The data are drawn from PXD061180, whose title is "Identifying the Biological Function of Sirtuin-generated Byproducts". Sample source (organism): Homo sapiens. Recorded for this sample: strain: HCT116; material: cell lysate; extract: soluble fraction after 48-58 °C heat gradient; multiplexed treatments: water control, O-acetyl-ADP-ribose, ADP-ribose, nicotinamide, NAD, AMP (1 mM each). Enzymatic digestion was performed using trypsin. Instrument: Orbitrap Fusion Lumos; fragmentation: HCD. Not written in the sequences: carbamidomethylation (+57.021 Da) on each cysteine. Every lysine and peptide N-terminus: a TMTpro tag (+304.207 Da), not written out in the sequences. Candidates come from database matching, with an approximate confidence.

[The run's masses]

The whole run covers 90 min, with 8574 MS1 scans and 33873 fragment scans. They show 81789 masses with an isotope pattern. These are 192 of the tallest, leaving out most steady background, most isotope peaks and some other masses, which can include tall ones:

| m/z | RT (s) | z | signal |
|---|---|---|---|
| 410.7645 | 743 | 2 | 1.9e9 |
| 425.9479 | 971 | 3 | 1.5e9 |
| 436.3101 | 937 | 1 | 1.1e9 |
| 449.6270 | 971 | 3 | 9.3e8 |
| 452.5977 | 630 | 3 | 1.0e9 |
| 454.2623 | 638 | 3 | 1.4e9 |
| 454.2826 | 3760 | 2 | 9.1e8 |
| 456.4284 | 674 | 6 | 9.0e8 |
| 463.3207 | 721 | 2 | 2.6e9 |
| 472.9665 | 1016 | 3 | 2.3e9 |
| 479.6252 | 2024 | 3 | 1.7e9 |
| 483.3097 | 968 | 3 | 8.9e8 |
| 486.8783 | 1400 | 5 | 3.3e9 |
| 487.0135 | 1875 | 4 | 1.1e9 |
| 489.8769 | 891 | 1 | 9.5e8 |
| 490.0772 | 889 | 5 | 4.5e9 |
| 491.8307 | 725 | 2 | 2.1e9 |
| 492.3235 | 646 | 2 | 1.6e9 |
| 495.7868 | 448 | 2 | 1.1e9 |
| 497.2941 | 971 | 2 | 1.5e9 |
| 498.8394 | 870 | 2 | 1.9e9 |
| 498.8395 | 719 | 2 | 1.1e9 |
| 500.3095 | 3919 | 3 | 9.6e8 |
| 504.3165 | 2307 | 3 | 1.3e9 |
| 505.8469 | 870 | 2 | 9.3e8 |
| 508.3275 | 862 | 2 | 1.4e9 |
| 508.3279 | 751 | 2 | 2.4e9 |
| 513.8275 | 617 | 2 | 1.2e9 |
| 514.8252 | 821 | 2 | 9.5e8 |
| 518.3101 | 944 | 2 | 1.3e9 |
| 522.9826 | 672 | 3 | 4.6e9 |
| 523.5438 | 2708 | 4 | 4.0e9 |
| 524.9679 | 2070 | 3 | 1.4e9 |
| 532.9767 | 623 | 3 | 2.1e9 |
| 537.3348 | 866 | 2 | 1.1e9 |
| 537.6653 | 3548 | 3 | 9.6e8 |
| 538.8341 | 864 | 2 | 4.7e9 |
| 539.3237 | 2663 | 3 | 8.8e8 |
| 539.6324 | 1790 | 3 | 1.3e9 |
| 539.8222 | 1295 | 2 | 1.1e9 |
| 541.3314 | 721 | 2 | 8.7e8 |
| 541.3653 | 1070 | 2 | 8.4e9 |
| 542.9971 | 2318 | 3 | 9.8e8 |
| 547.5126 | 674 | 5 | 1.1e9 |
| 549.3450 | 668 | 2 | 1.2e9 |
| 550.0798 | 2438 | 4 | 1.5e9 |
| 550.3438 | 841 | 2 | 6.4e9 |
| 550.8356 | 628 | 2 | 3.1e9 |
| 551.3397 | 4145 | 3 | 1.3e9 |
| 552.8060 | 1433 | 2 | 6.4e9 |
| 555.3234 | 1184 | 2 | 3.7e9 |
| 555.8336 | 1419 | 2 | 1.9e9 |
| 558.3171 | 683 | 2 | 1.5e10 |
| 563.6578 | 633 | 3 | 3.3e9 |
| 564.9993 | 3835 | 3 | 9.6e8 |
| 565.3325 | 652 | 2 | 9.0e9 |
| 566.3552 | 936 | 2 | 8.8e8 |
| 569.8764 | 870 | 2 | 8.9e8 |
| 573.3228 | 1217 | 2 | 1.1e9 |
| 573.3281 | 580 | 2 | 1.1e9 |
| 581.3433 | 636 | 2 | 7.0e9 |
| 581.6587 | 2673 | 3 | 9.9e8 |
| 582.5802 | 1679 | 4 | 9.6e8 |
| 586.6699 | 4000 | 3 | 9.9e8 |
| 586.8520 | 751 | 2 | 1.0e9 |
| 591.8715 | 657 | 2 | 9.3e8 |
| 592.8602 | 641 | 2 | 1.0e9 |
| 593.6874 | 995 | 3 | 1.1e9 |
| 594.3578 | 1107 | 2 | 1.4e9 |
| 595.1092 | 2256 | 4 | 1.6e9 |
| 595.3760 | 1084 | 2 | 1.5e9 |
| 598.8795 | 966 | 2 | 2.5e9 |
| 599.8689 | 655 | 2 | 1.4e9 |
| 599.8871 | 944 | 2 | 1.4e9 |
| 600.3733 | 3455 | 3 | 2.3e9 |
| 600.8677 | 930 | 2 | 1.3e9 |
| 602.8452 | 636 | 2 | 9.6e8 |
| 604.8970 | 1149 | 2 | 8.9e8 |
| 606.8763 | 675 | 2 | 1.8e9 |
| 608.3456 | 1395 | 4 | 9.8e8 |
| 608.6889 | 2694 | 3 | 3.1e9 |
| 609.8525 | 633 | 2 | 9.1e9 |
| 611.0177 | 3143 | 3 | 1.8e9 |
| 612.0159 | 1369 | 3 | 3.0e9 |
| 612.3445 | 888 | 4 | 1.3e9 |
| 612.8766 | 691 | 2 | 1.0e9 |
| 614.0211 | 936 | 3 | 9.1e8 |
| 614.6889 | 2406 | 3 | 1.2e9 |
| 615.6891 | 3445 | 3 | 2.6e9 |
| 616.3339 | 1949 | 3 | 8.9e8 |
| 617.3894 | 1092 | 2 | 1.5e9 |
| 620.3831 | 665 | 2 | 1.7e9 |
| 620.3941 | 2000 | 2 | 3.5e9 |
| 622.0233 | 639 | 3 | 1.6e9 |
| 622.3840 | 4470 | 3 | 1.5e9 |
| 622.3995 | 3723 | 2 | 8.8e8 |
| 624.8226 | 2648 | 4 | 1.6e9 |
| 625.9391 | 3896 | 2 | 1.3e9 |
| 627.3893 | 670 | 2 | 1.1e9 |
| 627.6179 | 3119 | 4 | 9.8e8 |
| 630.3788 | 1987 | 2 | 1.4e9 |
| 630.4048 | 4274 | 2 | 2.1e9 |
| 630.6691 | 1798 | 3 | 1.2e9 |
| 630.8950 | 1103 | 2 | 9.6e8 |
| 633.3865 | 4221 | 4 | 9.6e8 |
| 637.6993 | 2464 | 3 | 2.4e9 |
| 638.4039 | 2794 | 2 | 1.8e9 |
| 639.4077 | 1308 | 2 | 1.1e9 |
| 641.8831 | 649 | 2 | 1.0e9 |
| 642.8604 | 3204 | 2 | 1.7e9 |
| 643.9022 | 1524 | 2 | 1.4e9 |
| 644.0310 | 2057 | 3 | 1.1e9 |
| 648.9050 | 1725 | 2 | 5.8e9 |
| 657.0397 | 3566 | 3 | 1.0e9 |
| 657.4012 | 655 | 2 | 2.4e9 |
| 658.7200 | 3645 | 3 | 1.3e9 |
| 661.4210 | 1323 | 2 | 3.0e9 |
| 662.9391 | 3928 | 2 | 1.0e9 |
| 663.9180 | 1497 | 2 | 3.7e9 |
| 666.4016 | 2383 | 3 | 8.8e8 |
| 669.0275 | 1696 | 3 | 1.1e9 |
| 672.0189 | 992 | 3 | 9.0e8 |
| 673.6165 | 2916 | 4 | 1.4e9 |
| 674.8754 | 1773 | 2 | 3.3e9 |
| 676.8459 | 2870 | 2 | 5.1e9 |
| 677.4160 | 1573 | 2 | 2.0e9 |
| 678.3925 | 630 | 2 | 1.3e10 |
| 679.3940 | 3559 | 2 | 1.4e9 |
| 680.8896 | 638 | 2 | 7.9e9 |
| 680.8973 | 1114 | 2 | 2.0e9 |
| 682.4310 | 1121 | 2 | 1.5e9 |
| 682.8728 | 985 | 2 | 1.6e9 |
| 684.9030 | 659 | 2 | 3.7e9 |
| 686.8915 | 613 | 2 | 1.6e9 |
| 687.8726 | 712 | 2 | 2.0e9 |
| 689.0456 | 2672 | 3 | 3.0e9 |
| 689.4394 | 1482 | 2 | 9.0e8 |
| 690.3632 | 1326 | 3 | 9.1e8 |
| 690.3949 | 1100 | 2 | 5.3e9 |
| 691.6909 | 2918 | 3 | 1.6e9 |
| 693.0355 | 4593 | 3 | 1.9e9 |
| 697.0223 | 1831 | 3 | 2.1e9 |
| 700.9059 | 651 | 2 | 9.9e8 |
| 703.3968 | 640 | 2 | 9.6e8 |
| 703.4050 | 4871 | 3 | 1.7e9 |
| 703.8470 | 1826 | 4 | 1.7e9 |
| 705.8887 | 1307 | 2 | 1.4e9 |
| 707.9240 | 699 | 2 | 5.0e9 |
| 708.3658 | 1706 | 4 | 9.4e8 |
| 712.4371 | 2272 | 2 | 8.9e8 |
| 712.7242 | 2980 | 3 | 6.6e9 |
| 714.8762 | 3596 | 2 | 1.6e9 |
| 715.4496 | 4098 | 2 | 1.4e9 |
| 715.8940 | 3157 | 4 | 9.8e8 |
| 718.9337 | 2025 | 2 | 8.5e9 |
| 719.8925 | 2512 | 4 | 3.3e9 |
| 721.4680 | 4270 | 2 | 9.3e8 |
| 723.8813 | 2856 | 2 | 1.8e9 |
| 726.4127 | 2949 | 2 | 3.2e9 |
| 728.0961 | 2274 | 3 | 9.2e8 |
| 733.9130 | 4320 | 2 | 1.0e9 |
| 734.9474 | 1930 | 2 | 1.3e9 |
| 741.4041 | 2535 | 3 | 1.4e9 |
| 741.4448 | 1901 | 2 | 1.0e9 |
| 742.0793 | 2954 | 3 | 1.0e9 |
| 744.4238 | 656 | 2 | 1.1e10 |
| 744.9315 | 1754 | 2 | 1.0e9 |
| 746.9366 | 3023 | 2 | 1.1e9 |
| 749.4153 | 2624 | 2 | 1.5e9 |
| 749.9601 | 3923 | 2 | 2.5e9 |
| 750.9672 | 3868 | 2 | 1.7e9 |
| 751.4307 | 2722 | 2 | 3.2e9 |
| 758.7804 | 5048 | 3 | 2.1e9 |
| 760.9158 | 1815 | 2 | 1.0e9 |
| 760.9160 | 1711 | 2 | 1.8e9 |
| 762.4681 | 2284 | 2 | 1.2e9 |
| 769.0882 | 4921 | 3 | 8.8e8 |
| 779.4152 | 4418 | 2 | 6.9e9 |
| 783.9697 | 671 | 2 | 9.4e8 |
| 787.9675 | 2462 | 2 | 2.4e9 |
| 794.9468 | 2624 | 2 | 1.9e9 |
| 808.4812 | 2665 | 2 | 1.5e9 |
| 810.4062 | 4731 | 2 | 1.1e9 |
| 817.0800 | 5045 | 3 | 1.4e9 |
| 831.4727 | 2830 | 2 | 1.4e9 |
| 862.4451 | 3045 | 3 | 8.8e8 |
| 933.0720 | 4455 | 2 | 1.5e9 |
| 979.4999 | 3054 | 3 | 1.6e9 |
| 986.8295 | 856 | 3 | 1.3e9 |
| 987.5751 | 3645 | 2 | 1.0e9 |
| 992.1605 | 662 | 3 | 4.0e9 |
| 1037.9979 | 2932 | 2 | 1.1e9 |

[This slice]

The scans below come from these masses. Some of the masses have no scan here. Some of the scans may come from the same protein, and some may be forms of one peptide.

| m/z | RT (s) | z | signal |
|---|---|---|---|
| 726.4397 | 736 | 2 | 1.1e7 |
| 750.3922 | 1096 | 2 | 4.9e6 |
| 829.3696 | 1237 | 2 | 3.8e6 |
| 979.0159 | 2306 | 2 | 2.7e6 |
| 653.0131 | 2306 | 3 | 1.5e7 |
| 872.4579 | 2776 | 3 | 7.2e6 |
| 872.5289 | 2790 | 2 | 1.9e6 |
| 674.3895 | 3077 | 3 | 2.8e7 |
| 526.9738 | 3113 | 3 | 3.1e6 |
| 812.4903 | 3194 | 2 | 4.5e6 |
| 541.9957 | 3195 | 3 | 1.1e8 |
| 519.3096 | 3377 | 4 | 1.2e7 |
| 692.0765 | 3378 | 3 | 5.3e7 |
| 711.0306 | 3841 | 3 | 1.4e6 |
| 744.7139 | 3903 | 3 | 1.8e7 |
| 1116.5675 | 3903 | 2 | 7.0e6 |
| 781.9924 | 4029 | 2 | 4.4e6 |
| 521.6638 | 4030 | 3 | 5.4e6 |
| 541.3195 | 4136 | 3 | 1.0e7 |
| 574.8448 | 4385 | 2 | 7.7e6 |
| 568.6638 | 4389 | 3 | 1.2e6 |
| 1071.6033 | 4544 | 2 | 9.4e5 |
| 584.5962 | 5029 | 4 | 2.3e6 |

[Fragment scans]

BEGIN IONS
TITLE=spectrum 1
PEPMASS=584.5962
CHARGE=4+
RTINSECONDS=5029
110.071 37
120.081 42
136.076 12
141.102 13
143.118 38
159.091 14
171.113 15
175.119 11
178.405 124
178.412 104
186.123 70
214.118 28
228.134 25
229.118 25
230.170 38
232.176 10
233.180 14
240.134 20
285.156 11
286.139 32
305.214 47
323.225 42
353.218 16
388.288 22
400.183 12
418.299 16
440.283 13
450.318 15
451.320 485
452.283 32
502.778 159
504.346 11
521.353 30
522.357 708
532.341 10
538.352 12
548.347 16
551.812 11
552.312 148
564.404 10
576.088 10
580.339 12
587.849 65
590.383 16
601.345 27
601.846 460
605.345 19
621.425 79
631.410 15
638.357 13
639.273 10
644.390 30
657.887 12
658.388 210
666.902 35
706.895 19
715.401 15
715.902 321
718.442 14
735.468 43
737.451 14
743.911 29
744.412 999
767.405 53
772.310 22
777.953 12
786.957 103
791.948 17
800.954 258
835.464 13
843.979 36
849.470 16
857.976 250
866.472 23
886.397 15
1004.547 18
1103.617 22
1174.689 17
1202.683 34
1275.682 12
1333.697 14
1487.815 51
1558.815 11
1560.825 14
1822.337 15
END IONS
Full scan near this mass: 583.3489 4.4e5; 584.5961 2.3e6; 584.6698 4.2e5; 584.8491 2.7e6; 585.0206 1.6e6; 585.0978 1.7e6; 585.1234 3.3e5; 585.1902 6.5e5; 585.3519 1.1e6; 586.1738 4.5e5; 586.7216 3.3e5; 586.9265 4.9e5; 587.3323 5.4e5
Ion assignments: y1 451.320, y2 522.357, y3 621.425, y4 735.468, b2 548.347, b6 1004.547, b6^2 502.778, b7 1103.617, b7^2 552.312, b8 1202.683, b8^2 601.846, b9^2 658.388, b10^2 715.902, b11 1487.815, b11^2 744.412, b12^2 800.954, b13^2 857.976, y2-H2O 504.346, y4-NH3 718.442, b10-H2O^2 706.895, b12-H2O^2 791.948, b13-NH3^2 849.470, a8 1174.689, prec-NH3^4 580.339, GL-CO internal 143.118, GL internal 171.113, NV-CO internal 186.123, NV internal 214.118, LN internal 228.134, ID internal 229.118, GLN internal 285.156, IDG internal 286.139, DGLN internal 400.183, immonium F 120.081, tag ion 305.214
ID: SRPPFDVVIDGLNVAK, 99%
From: Mitochondrial ribonuclease P catalytic subunit (PRORP, O15091)

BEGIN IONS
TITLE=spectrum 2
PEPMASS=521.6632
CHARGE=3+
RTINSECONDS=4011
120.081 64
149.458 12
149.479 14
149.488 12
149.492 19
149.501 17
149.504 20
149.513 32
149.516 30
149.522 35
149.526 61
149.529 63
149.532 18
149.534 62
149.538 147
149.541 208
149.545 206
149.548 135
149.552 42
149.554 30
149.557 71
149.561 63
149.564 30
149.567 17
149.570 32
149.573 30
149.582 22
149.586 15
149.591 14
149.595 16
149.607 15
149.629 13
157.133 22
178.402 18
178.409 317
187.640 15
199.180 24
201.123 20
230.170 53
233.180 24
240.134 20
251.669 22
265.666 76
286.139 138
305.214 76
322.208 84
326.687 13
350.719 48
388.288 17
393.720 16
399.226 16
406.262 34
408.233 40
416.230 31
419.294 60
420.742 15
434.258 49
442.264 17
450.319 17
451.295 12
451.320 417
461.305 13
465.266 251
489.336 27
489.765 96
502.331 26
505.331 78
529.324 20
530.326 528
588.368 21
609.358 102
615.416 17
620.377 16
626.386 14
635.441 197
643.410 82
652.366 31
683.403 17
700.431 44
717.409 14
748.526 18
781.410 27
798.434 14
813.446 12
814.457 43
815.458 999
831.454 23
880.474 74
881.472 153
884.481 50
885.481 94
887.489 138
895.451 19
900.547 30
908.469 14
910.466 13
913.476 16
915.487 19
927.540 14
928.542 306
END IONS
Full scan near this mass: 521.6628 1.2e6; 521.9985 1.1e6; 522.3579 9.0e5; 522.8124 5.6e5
Ion assignments: y1 451.320, y3 635.441, y4 748.526, b2 530.326, b3 643.410, b4 700.431, b5 815.458, b6 928.542, y2-NH3 505.331, b3-NH3 626.386, b4-NH3 683.403, b5-NH3 798.434, a2 502.331, a3 615.416, a6 900.547, LGD internal 286.139, LGDL internal 399.226, tag ion 305.214
ID: PQLGDLLAK, 99%
From: Arf-GAP with SH3 domain, ANK repeat and PH domain-containing protein 1 (ASAP1, Q9ULH1)

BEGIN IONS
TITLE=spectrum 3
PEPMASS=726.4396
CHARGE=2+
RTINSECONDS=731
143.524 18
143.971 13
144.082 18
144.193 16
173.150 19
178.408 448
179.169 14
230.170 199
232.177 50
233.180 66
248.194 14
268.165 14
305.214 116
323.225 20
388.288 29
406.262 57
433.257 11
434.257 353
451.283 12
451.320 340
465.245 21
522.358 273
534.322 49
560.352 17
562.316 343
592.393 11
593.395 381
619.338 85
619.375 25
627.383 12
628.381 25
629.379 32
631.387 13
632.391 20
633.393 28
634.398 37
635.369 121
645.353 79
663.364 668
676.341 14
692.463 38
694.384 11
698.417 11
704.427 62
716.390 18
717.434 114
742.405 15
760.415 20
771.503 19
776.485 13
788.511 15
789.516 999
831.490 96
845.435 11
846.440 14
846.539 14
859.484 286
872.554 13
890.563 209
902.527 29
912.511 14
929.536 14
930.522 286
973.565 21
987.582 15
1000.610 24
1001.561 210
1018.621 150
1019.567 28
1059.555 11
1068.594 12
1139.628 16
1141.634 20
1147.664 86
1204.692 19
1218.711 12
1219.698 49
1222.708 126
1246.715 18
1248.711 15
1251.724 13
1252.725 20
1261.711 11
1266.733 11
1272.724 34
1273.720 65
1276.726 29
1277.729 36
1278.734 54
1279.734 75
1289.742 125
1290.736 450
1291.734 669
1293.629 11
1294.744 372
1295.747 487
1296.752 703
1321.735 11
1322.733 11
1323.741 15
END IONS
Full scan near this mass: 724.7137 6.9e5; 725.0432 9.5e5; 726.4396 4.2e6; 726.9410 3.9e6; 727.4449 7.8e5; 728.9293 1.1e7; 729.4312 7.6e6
Ion assignments: y1 451.320, y2 522.358, y3 593.395, y4 692.463, y5 789.516, y6 890.563, y7 1018.621, b1 434.257, b2 562.316, b3 663.364, b4 760.415, b5 859.484, b6 930.522, b7 1001.561, y6-H2O 872.554, y7-H2O 1000.610, b3-H2O 645.353, b4-H2O 742.405, b6-H2O 912.511, a1 406.262, a2 534.322, a3 635.369, a5 831.490, a6 902.527, a7 973.565, prec-H2O^2 717.434, PVA internal 268.165, tag ion 305.214
ID: EQTPVAAK, 99%
From: Mitochondrial peptide methionine sulfoxide reductase (MSRA, Q9UJ68)

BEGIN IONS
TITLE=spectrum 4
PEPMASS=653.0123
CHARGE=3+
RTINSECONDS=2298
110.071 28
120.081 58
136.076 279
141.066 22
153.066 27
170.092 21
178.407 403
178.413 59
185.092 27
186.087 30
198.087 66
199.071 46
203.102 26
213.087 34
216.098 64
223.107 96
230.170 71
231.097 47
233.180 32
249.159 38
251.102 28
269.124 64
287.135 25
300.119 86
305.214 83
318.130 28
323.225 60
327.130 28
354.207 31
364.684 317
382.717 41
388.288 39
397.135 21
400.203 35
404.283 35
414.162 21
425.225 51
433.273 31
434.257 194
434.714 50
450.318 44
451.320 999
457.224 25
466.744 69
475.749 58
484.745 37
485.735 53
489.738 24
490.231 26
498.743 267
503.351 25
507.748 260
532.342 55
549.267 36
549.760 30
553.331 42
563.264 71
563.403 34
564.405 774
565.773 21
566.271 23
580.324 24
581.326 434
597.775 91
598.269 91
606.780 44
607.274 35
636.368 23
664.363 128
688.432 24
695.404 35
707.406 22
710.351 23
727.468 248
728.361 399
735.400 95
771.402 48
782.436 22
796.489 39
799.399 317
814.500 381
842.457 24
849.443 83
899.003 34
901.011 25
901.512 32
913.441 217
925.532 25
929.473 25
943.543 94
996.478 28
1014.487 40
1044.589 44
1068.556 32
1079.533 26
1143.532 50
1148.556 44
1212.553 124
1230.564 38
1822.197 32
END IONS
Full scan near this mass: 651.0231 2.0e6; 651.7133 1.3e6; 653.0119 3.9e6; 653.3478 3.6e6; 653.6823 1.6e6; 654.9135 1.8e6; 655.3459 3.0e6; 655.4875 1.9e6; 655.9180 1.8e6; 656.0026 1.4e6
Ion assignments: y1 451.320, y2 564.405, y3 727.468, y4 814.500, y5 943.543, y6 1044.589, b1 434.257, b2 581.326, b3 728.361, b4 799.399, b5 913.441, b6 1014.487, b7 1143.532, b8 1230.564, y4-H2O 796.489, y5-H2O 925.532, b3-CH4SO 664.363, b3-H2O 710.351, b4-CH4SO 735.400, b5-CH4SO 849.443, b6-H2O 996.478, b7-CH4SO 1079.533, b8-H2O 1212.553, a2 553.331, a4 771.402, AN internal 186.087, NT-H2O internal 198.087, TE-CO internal 203.102, TE-H2O internal 213.087, NT internal 216.098, SY-CO internal 223.107, TE internal 231.097, SY internal 251.102, ANT-H2O internal 269.124, ANT internal 287.135, TES-H2O internal 300.119, TES internal 318.130, immonium F 120.081, immonium Y 136.076, tag ion 305.214
ID: EFM(+15.99)ANTESYLK, 99%
From: DNA replication complex GINS protein SLD5 (GINS4, Q9BRT9)

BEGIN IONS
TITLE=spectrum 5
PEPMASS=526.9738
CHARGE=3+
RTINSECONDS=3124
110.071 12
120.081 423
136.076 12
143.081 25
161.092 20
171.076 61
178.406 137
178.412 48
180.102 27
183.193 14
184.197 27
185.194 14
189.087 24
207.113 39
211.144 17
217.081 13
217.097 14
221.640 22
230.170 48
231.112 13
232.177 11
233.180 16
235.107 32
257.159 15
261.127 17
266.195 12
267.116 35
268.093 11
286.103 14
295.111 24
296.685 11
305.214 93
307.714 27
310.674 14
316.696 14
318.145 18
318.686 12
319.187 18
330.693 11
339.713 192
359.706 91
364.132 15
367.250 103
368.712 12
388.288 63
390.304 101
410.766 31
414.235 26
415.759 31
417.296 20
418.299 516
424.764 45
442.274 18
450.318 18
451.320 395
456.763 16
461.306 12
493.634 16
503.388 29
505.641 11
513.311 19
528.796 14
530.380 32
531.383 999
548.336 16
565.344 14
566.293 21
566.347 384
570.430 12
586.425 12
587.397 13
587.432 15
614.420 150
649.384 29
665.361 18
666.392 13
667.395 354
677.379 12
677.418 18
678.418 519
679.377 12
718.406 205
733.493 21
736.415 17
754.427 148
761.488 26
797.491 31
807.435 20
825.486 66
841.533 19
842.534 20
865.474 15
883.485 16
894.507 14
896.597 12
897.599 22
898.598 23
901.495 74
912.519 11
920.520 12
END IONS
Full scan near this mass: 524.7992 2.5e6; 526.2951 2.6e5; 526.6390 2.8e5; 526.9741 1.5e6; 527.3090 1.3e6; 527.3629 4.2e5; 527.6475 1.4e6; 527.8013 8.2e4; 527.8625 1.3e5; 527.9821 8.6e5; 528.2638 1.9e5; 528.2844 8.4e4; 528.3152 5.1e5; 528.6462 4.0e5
Ion assignments: y1 451.320, y2 566.347, y3 667.395, y4 754.427, y5 901.495, b1 418.299, b2 531.383, b3 678.418, b4 825.486, b5 912.519, y2-H2O 548.336, y3-H2O 649.384, y4-H2O 736.415, y4-H2O^2 368.712, y5-H2O 883.485, b3-CH4SO 614.420, b4-CH4SO 761.488, b5-H2O 894.507, a1 390.304, a2 503.388, a4 797.491, prec-CH4SO^3 505.641, ST-CO internal 161.092, ST-H2O internal 171.076, ST internal 189.087, FS-CO internal 207.113, TD internal 217.081, FS-H2O internal 217.097, FS internal 235.107, IM(+15.99) internal 261.127, M(+15.99)F-CO internal 267.116, M(+15.99)F internal 295.111, immonium F 120.081, tag ion 305.214
ID: IIM(+15.99)FSTDK, 99%
From: Eukaryotic translation initiation factor 3 subunit I (EIF3I, Q13347)

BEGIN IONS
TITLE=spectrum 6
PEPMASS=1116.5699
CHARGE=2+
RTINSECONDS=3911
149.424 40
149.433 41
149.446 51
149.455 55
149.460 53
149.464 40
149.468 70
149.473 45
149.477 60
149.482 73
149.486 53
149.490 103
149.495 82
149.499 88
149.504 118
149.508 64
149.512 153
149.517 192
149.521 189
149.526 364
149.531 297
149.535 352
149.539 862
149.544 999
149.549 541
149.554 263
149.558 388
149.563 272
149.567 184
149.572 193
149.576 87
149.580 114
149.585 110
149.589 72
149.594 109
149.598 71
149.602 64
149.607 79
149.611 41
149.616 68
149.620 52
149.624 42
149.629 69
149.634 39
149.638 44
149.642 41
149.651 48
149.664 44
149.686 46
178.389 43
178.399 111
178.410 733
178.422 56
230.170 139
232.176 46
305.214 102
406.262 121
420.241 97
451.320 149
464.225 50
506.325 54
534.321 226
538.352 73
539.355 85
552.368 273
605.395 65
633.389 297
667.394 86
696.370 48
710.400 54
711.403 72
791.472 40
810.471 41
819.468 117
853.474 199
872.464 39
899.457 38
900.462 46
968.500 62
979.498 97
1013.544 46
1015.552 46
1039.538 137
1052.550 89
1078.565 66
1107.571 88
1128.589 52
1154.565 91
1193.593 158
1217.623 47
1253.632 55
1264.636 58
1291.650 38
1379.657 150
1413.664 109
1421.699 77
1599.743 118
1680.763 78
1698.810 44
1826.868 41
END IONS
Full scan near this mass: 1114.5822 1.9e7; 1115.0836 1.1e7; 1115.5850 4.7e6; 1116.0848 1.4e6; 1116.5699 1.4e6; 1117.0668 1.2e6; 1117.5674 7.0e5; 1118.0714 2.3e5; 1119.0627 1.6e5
Ion assignments: y1 451.320, y2 552.368, y3 667.394, y4 853.474, y5 968.500, y6 1039.538, y7 1154.565, y8 1253.632, y9 1413.664, y10 1599.743, y11 1698.810, y13 1826.868, b1 406.262, b3 534.321, b4 633.389, b5 819.468, b6 979.498, b7 1078.565, b8 1193.593, b9 1264.636, b10 1379.657, b12 1680.763, a3 506.325, a4 605.395, a5 791.472, tag ion 305.214
ID: TGAVWCVDADWDTK, 99%
From: Eukaryotic translation initiation factor 3 subunit I (EIF3I, Q13347)

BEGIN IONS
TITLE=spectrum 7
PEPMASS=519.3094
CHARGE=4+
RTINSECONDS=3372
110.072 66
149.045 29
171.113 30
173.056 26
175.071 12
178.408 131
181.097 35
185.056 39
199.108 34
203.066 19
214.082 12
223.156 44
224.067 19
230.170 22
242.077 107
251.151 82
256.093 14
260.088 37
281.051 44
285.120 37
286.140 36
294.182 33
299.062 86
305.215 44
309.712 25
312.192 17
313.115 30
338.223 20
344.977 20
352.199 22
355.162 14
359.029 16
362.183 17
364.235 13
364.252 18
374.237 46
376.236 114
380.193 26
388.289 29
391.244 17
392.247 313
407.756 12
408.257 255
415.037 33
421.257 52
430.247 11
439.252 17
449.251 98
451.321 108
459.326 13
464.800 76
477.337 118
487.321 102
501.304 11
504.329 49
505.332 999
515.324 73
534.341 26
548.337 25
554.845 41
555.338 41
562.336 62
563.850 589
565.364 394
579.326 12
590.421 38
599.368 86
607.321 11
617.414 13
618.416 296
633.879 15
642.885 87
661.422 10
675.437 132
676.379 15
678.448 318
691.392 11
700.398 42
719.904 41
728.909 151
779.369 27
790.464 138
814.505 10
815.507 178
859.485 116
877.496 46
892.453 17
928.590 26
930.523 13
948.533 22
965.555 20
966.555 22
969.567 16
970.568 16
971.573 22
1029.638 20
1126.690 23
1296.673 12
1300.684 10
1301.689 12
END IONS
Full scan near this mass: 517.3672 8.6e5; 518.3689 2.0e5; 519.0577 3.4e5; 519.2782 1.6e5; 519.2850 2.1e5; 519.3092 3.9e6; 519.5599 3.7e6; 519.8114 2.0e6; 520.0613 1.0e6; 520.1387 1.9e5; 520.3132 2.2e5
Ion assignments: y1 451.321, y2 565.364, y3 678.448, y4 815.507, y4^2 408.257, y5 928.590, y5^2 464.800, y6 1029.638, y6^2 515.324, y7 1126.690, y7^2 563.850, y7^3 376.236, y8^2 599.368, y9^2 642.885, y10^2 700.398, y11^2 728.909, b1 392.247, b2 505.332, b3 618.416, b4 675.437, b5 790.464, b6 877.496, b7 948.533, y2-NH3 548.337, y3-NH3 661.422, y7-H2O^2 554.845, y7-NH3^2 555.338, y9-H2O^2 633.879, y10-H2O^2 691.392, y11-H2O^2 719.904, b2-H2O 487.321, b6-H2O 859.485, b7-H2O 930.523, a1 364.252, a2 477.337, a3 590.421, LG internal 171.113, GD internal 173.056, DS-CO internal 175.071, PT-H2O internal 181.097, DS-H2O internal 185.056, PT internal 199.108, DS internal 203.066, LH-CO internal 223.156, GDS-H2O internal 242.077, LH internal 251.151, GDS internal 260.088, LGD internal 286.140, PTL-H2O internal 294.182, PTL internal 312.192, TLH internal 352.199, LHL internal 364.235, PTLH internal 449.251, PTLHL internal 562.336, PTLHLN internal 676.379, immonium H 110.072, tag ion 305.215
ID: SLLGDSAPTLHLNK, 99%
From: Arf-GAP domain and FG repeat-containing protein 1 (AGFG1, P52594)

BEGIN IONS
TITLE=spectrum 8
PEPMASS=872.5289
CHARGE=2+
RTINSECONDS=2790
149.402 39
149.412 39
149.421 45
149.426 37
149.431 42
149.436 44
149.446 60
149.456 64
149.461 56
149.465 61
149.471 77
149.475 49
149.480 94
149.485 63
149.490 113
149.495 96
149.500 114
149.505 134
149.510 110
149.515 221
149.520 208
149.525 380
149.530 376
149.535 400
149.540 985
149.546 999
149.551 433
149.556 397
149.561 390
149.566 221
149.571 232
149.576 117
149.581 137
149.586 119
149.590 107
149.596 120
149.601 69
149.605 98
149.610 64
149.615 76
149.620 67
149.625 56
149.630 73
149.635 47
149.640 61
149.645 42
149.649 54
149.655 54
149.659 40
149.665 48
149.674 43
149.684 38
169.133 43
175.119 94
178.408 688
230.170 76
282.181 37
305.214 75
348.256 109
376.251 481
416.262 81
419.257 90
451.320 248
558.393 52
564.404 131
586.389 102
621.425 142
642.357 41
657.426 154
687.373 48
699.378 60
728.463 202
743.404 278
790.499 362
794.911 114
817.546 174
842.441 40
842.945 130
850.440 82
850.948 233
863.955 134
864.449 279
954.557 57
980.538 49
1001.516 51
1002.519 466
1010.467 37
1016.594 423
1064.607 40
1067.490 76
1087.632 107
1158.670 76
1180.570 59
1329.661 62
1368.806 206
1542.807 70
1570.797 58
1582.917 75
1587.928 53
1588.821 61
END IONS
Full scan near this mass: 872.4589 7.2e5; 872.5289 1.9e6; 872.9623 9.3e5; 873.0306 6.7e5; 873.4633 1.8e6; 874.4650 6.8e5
Ion assignments: y1 451.320, y2 564.404, y4 790.499, y6 1016.594, y7 1087.632, y8 1158.670, y10 1368.806, b1 376.251, b3 586.389, b4 657.426, b5 728.463, b7 954.557, a1 348.256, a3 558.393, tag ion 305.214
ID: APIAAPEPELK, 99%
From: Protein 4.1 (EPB41, P11171)
Likely interfering peptide: NPNGYCGLGGTGVSCPVGIK, charge 3, m/z 872.46; its peaks: y3 621.425, b4 687.373, y5 817.546, b5 850.440, b6 1010.467, y7 1064.607, b7 1067.490, b8 1180.570

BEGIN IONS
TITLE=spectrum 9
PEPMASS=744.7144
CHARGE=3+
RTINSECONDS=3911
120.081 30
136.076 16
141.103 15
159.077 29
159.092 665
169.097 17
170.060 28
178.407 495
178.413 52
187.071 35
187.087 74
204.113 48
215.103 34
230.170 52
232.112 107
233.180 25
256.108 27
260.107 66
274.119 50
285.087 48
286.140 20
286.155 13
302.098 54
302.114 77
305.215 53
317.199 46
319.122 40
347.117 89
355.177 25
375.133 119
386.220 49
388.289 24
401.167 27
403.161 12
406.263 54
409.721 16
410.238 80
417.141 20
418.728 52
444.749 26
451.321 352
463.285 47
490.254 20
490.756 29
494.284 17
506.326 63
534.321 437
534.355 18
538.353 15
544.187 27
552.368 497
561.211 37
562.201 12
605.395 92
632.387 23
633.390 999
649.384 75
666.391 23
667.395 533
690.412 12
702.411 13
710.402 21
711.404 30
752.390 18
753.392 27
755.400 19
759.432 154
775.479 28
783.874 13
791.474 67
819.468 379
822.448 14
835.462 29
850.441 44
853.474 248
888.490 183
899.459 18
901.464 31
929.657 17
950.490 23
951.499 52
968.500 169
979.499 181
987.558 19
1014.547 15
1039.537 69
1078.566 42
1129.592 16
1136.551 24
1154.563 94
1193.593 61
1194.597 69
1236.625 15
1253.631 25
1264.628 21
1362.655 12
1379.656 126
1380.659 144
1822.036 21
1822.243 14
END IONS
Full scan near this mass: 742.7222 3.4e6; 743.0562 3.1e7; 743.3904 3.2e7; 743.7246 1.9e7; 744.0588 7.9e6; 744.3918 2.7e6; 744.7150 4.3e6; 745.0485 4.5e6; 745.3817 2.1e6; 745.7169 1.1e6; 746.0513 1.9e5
Same neutral mass as scan 6, at another charge and at about the same time. Recurring here: that scan's y1, y2, y3, y4, y5, y6, y7 and y8.
Ion assignments: y1 451.321, y2 552.368, y3 667.395, y4 853.474, y5 968.500, y6 1039.537, y7 1154.563, y8 1253.631, b1 406.263, b2 463.285, b3 534.321, b4 633.390, b5 819.468, b6 979.499, b7 1078.566, b8 1193.593, b9 1264.628, b10 1379.656, y2-H2O 534.355, y3-H2O 649.384, y4-H2O 835.462, y4-NH3^2 418.728, y5-H2O 950.490, y7-H2O 1136.551, a3 506.326, a4 605.395, a5 791.474, a6 951.499, DA-CO internal 159.077, DA internal 187.071, VD internal 215.103, CV-CO internal 232.112, CV internal 260.107, DW-CO internal 274.119, VDA internal 286.140, VW internal 286.155, DAD internal 302.098, DW internal 302.114, WC-CO internal 319.122, WC internal 347.117, CVD internal 375.133, VDAD internal 401.167, WDT internal 403.161, DWD internal 417.141, WCVD internal 561.211, immonium W 159.092, tag ion 305.215, b8 13C 1194.597, b10 13C 1380.659
ID: TGAVWCVDADWDTK, 99%
From: Eukaryotic translation initiation factor 3 subunit I (EIF3I, Q13347)

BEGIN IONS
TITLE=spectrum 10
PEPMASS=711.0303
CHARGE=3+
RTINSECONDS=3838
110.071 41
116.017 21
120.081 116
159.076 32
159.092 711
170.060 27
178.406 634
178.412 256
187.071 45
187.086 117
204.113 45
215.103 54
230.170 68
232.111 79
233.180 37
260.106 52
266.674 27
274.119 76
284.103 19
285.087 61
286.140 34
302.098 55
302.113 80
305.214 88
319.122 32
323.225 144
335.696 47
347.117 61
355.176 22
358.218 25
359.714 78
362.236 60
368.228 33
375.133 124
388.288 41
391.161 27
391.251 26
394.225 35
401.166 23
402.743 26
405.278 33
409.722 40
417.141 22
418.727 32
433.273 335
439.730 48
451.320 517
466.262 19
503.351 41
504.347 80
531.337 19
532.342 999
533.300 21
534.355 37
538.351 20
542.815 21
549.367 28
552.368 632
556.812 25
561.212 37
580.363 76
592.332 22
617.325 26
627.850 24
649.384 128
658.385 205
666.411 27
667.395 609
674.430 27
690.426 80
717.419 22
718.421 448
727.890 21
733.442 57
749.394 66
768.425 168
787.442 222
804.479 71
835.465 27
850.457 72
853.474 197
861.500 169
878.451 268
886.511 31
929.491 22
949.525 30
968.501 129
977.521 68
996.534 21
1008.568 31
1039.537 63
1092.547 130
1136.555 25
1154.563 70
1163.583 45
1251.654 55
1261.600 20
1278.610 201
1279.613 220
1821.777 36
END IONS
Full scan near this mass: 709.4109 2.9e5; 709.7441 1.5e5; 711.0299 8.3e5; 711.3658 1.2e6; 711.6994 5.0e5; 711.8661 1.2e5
Relative to scan 9, the neutral mass is about 101.05 Da lighter. The peaks in common include scan 9's y1, y2, y3, y4, y5, y6 and y7. Moved by the same mass: that scan's b2 to 362.236 (b1 here), b3 to 433.273 (b2 here), b4 to 532.342 (b3 here), b5 to 718.421 (b4 here), b6 to 878.451 (b5 here).
Ion assignments: y1 451.320, y2 552.368, y3 667.395, y4 853.474, y5 968.501, y6 1039.537, y7 1154.563, b1 362.236, b2 433.273, b3 532.342, b4 718.421, b5 878.451, b6 977.521, b7 1092.547, b8 1163.583, b9 1278.610, y2-H2O 534.355, y3-H2O 649.384, y4-H2O 835.465, y4-NH3^2 418.727, y7-H2O 1136.555, a2 405.278, a3 504.347, a4 690.426, a5 850.457, a6 949.525, DA-CO internal 159.076, DA internal 187.071, VD internal 215.103, CV-CO internal 232.111, CV internal 260.106, DW-CO internal 274.119, VDA internal 286.140, DAD internal 302.098, DW internal 302.113, WC-CO internal 319.122, WC internal 347.117, CVD internal 375.133, VDAD internal 401.166, DWD internal 417.141, WCVD internal 561.212, immonium W 159.092, tag ion 305.214, b9 13C 1279.613
ID: GAVWCVDADWDTK, 99%
From: Eukaryotic translation initiation factor 3 subunit I (EIF3I, Q13347)

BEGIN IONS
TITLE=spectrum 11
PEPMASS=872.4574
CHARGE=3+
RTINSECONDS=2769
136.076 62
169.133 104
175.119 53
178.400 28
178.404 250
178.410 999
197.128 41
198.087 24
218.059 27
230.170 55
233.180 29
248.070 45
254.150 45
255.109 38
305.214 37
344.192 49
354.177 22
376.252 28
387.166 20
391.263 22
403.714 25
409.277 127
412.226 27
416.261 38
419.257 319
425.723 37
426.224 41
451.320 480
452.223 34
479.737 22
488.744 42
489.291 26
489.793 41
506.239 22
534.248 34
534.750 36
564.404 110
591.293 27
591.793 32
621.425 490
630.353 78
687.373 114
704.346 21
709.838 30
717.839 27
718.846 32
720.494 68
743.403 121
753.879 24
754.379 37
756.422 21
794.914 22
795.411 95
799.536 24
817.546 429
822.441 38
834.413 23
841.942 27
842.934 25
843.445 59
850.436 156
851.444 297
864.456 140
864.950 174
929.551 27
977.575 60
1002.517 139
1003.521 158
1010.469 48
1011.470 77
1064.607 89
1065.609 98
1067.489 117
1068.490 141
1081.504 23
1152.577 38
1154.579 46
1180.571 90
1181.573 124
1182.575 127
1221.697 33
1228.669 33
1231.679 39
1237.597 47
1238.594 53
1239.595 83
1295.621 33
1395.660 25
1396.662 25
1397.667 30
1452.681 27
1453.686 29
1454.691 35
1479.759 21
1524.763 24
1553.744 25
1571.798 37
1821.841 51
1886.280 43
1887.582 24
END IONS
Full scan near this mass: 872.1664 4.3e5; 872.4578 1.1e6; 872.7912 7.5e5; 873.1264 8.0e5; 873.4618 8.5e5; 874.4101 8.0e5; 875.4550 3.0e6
Ion assignments: y1 451.320, y2 564.404, y3 621.425, y4 720.494, y5 817.546, y5^2 409.277, y6 977.575, y6^2 489.291, y7 1064.607, b1 419.257, b3 630.353, b4 687.373, b5 850.436, b6 1010.469, b7 1067.489, b8 1180.571, b9 1237.597, b11 1395.660, b12 1452.681, a1 391.263, a5 822.441, a8 1152.577, PVG internal 254.150, immonium Y 136.076, tag ion 305.214, y7 13C 1065.609, b7 13C 1068.490, b8 13C 1181.573, b8 13C2 1182.575, b9 13C 1238.594, b11 13C 1396.662, b11 13C2 1397.667, b12 13C 1453.686, b12 13C2 1454.691
ID: NPNGYCGLGGTGVSCPVGIK, 99%
From: Mitochondrial peptide methionine sulfoxide reductase (MSRA, Q9UJ68)

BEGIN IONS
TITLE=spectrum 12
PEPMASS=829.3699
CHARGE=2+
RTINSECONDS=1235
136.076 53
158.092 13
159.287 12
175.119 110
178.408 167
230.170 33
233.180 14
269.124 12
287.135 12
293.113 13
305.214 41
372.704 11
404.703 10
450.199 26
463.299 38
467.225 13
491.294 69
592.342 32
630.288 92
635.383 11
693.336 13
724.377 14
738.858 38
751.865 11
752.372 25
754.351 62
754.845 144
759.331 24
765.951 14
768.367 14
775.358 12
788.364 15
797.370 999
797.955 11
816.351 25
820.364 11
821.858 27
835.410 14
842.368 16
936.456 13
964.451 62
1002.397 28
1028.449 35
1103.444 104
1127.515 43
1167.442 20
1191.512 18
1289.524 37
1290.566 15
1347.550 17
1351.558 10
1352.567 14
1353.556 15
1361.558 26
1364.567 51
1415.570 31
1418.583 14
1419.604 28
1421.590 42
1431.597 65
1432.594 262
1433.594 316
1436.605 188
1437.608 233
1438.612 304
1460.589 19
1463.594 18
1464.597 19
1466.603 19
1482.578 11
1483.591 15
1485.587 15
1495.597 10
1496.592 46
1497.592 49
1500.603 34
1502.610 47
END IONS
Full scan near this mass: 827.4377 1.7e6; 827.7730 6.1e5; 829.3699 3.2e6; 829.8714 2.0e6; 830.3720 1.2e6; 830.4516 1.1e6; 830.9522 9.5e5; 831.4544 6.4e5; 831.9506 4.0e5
Ion assignments: y1 175.119, y3 467.225, y4 630.288, y5 759.331, y8 1167.442, b1 491.294, b2 592.342, b3 752.372, b5 1028.449, b6 1191.512, y1-NH3 158.092, y2-NH3 287.135, y3-NH3 450.199, y6-CH4SO 842.368, y7-CH4SO 1002.397, y8-CH4SO 1103.444, b4-CH4SO 835.410, b5-CH4SO 964.451, b6-CH4SO 1127.515, a1 463.299, a3 724.377, prec-CH4SO^2 797.370, prec-H2O^2 820.364, immonium Y 136.076, tag ion 305.214
ID: WTCM(+15.99)EYYER, 90%
From: TSC22 domain family protein 2 (TSC22D2, O75157)

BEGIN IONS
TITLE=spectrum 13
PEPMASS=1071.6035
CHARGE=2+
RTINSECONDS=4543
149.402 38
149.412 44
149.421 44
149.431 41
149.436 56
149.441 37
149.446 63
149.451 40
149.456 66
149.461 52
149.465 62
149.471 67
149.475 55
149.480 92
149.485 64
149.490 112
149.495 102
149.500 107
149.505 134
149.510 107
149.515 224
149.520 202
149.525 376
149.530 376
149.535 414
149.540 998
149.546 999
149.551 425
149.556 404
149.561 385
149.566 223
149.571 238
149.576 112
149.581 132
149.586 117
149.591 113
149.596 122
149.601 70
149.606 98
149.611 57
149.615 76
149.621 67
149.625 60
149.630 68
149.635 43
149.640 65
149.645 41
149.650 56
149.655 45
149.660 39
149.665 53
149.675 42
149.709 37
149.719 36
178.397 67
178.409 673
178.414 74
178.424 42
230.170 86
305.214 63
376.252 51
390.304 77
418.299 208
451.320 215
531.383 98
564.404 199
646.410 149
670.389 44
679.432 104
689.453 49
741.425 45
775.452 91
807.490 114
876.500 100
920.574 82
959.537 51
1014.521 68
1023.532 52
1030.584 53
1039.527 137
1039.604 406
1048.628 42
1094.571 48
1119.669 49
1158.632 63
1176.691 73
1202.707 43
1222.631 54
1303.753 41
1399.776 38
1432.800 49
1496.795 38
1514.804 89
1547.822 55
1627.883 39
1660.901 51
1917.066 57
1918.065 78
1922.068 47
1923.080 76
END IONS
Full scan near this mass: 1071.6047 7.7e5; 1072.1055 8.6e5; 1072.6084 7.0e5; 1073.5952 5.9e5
Ion assignments: y1 451.320, y2 564.404, y3 679.432, y4 807.490, y5 920.574, y6 1048.628, y7 1119.669, y10 1496.795, b1 418.299, b2 531.383, b3 646.410, b4 775.452, b5 876.500, b6 1023.532, b7 1094.571, b8 1222.631, y8-CH4SO 1202.707, y9-CH4SO 1303.753, y10-CH4SO 1432.800, y11-CH4SO 1547.822, y12-CH4SO 1660.901, b6-CH4SO 959.537, b8-CH4SO 1158.632, b10-CH4SO 1399.776, b11-CH4SO 1514.804, b12-CH4SO 1627.883, a1 390.304, prec-CH4SO^2 1039.604, tag ion 305.214
ID: IIDETM(+15.99)AQLQDLK, 90%
From: Structural maintenance of chromosomes protein 1A (SMC1A, Q14683)

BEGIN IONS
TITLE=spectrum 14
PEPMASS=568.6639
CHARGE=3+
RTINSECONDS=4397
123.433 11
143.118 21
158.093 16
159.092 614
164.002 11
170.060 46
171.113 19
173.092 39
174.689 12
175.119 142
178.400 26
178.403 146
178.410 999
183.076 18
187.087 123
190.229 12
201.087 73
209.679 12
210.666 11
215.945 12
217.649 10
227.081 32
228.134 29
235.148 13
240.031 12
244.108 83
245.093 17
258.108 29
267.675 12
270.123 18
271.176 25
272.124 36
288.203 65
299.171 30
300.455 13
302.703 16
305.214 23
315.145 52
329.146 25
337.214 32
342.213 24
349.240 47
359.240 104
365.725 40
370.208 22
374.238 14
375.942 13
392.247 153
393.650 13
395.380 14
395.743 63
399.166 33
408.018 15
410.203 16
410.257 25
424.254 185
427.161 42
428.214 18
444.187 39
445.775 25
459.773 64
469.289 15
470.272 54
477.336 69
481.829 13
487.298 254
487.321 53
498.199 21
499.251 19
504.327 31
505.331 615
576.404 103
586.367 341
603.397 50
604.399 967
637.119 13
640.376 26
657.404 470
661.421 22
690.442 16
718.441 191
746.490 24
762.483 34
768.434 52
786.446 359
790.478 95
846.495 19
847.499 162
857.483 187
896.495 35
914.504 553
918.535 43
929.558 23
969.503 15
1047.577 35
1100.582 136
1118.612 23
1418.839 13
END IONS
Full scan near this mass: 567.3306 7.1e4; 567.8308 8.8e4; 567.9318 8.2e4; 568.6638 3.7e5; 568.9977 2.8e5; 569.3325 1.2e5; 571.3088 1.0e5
Ion assignments: y1 175.119, y2 288.203, y3 359.240, y4 487.298, y5 586.367, y6 657.404, y7 786.446, y8 857.483, y9 914.504, y10 1100.582, b1 392.247, b2 505.331, b3 604.399, b4 790.478, b5 847.499, b6 918.535, b7 1047.577, b8 1118.612, y1-NH3 158.093, y2-NH3 271.176, y3-NH3 342.213, y4-H2O 469.289, y4-NH3 470.272, y6-NH3 640.376, y7-H2O 768.434, y9-H2O 896.495, b2-H2O 487.321, a2 477.336, a3 576.404, a4 762.483, AV-CO internal 143.118, AV internal 171.113, AE-CO internal 173.092, AE-H2O internal 183.076, AE internal 201.087, VQ internal 228.134, WG internal 244.108, GAE internal 258.108, AEA internal 272.124, AVQ internal 299.171, WGA internal 315.145, GAEA internal 329.146, AVQA internal 370.208, EAVQ internal 428.214, WGAE internal 444.187, immonium W 159.092, tag ion 305.214
ID: SLVWGAEAVQALR, 99%
From: tRNA-splicing endonuclease subunit Sen34 (TSEN34, Q9BSV6)

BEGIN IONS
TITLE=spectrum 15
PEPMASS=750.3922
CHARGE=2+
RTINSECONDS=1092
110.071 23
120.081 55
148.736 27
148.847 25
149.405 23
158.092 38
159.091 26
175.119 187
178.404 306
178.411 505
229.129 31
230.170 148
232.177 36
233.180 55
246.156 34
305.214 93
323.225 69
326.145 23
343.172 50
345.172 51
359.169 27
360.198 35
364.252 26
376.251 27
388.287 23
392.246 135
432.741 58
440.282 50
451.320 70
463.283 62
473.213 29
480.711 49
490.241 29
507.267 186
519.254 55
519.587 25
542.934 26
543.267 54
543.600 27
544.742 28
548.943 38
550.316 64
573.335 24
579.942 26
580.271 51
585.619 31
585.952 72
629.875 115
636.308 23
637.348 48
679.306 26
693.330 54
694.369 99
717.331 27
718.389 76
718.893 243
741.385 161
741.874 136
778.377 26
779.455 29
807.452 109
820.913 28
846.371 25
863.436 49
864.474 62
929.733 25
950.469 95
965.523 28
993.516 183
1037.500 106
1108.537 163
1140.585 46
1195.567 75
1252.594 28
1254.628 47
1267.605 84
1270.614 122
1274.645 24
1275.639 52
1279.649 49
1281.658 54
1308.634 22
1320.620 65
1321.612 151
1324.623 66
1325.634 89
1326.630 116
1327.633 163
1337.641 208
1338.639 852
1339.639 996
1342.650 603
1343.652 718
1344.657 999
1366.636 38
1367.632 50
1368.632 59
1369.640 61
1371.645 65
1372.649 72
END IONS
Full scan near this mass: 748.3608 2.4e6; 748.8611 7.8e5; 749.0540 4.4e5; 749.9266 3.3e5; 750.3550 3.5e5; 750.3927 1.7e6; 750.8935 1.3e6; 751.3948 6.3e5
Ion assignments: y1 175.119, y2 246.156, y3 360.198, y4 507.267, y5 636.308, y6 693.330, y8 863.436, y9 950.469, y10 1037.500, y10^2 519.254, y11 1108.537, b1 392.246, b2 463.283, b3 550.316, b4 637.348, b5 694.369, b6 807.452, b7 864.474, b8 993.516, b9 1140.585, b10 1254.628, y1-NH3 158.092, y2-NH3 229.129, y3-NH3 343.172, y4-NH3 490.241, b11-NH3 1308.634, a1 364.252, a6 779.455, a8 965.523, prec-H2O^2 741.385, prec-NH3^2 741.874, immonium F 120.081, tag ion 305.214
ID: SASSGLGEFNAR, 99%
From: Isoform 2 of Rab11 family-interacting protein 4 (RAB11FIP4, Q86YS3-2) (or a close relative)

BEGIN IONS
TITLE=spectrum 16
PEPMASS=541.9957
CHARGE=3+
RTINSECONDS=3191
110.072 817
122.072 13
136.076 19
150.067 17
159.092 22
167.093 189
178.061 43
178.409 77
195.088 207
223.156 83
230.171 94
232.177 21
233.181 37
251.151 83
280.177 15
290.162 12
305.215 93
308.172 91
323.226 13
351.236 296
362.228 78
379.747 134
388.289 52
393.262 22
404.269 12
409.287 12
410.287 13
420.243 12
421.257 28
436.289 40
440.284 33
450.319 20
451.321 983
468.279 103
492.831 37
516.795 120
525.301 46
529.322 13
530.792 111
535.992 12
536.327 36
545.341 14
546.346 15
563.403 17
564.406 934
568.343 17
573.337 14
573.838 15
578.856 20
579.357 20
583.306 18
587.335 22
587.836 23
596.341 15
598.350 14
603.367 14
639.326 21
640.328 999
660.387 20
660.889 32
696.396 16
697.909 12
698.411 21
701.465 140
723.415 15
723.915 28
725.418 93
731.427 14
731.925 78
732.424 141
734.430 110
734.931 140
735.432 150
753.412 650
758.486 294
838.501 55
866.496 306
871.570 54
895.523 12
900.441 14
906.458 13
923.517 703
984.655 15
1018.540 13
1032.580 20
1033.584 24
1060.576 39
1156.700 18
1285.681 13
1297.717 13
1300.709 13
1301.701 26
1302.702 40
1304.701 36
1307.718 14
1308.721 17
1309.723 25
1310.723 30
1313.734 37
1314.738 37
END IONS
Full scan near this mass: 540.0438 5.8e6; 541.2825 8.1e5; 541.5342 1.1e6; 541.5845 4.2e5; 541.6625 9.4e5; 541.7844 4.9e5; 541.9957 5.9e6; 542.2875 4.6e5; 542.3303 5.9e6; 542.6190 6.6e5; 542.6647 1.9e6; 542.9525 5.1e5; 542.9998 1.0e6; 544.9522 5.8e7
Ion assignments: y1 451.321, y2 564.406, y3 701.465, y3^2 351.236, y4 758.486, y4^2 379.747, y5 871.570, y5^2 436.289, y6 984.655, y6^2 492.831, y8 1156.700, y8^2 578.856, b1 468.279, b2 525.301, b3 640.328, b4 753.412, b5 866.496, b6 923.517, b7 1060.576, b7^2 530.792, b8^2 587.335, a1 440.284, a4 725.418, a5 838.501, a6 895.523, a7 1032.580, prec-H2O^3 535.992, GH-CO internal 167.093, GH internal 195.088, HL-CO internal 223.156, HL internal 251.151, LGH internal 308.172, LLGH internal 421.257, immonium H 110.072, immonium Y 136.076, tag ion 305.215, y8^2 13C 579.357, b8^2 13C 587.836, a7 13C 1033.584
ID: YGDLLGHLK, 99%
From: Bis(monoacylglycero)phosphate synthase CLN5 (CLN5, O75503)

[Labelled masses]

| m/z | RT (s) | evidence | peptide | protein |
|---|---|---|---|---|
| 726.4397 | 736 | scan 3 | EQTPVAAK | MSRA |
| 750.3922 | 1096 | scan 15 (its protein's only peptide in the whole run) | SASSGLGEFNAR | RAB11FIP4 (or a close relative) (rests on one peptide) |
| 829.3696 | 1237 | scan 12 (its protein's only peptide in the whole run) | WTCM(+15.99)EYYER | TSC22D2 (rests on one peptide) |
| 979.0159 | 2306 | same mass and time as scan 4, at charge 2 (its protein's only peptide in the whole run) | EFM(+15.99)ANTESYLK | GINS4 (rests on one peptide) |
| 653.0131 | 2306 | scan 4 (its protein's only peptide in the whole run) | EFM(+15.99)ANTESYLK | GINS4 (rests on one peptide) |
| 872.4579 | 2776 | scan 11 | NPNGYCGLGGTGVSCPVGIK | MSRA |
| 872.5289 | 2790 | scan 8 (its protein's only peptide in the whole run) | APIAAPEPELK | EPB41 (rests on one peptide) |
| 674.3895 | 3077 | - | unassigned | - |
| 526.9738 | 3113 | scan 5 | IIM(+15.99)FSTDK | EIF3I |
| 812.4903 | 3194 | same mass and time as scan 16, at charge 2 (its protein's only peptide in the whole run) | YGDLLGHLK | CLN5 (rests on one peptide) |
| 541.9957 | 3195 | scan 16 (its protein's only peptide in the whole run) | YGDLLGHLK | CLN5 (rests on one peptide) |
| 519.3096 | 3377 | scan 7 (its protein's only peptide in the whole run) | SLLGDSAPTLHLNK | AGFG1 (rests on one peptide) |
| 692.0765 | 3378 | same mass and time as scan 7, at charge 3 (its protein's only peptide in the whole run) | SLLGDSAPTLHLNK | AGFG1 (rests on one peptide) |
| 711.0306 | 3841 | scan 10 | GAVWCVDADWDTK | EIF3I |
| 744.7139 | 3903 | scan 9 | TGAVWCVDADWDTK | EIF3I |
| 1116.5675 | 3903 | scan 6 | TGAVWCVDADWDTK | EIF3I |
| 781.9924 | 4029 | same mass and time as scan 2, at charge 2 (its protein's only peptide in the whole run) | PQLGDLLAK | ASAP1 (rests on one peptide) |
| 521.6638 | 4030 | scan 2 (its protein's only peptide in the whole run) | PQLGDLLAK | ASAP1 (rests on one peptide) |
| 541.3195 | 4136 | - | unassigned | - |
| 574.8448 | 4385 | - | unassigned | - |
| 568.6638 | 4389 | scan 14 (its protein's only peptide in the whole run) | SLVWGAEAVQALR | TSEN34 (rests on one peptide) |
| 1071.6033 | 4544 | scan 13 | IIDETM(+15.99)AQLQDLK | SMC1A |
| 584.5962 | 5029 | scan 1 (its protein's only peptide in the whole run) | SRPPFDVVIDGLNVAK | PRORP (rests on one peptide) |

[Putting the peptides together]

- Scans 3 and 11: 2 peptides of Mitochondrial peptide methionine sulfoxide reductase (MSRA, Q9UJ68). These scans cover residues 42-49 and 215-234 of its 235 residues.
- Scans 5, 6, 9 and 10: 3 peptides of Eukaryotic translation initiation factor 3 subunit I (EIF3I, Q13347). These scans cover residues 52-65 and 107-114 of its 325 residues.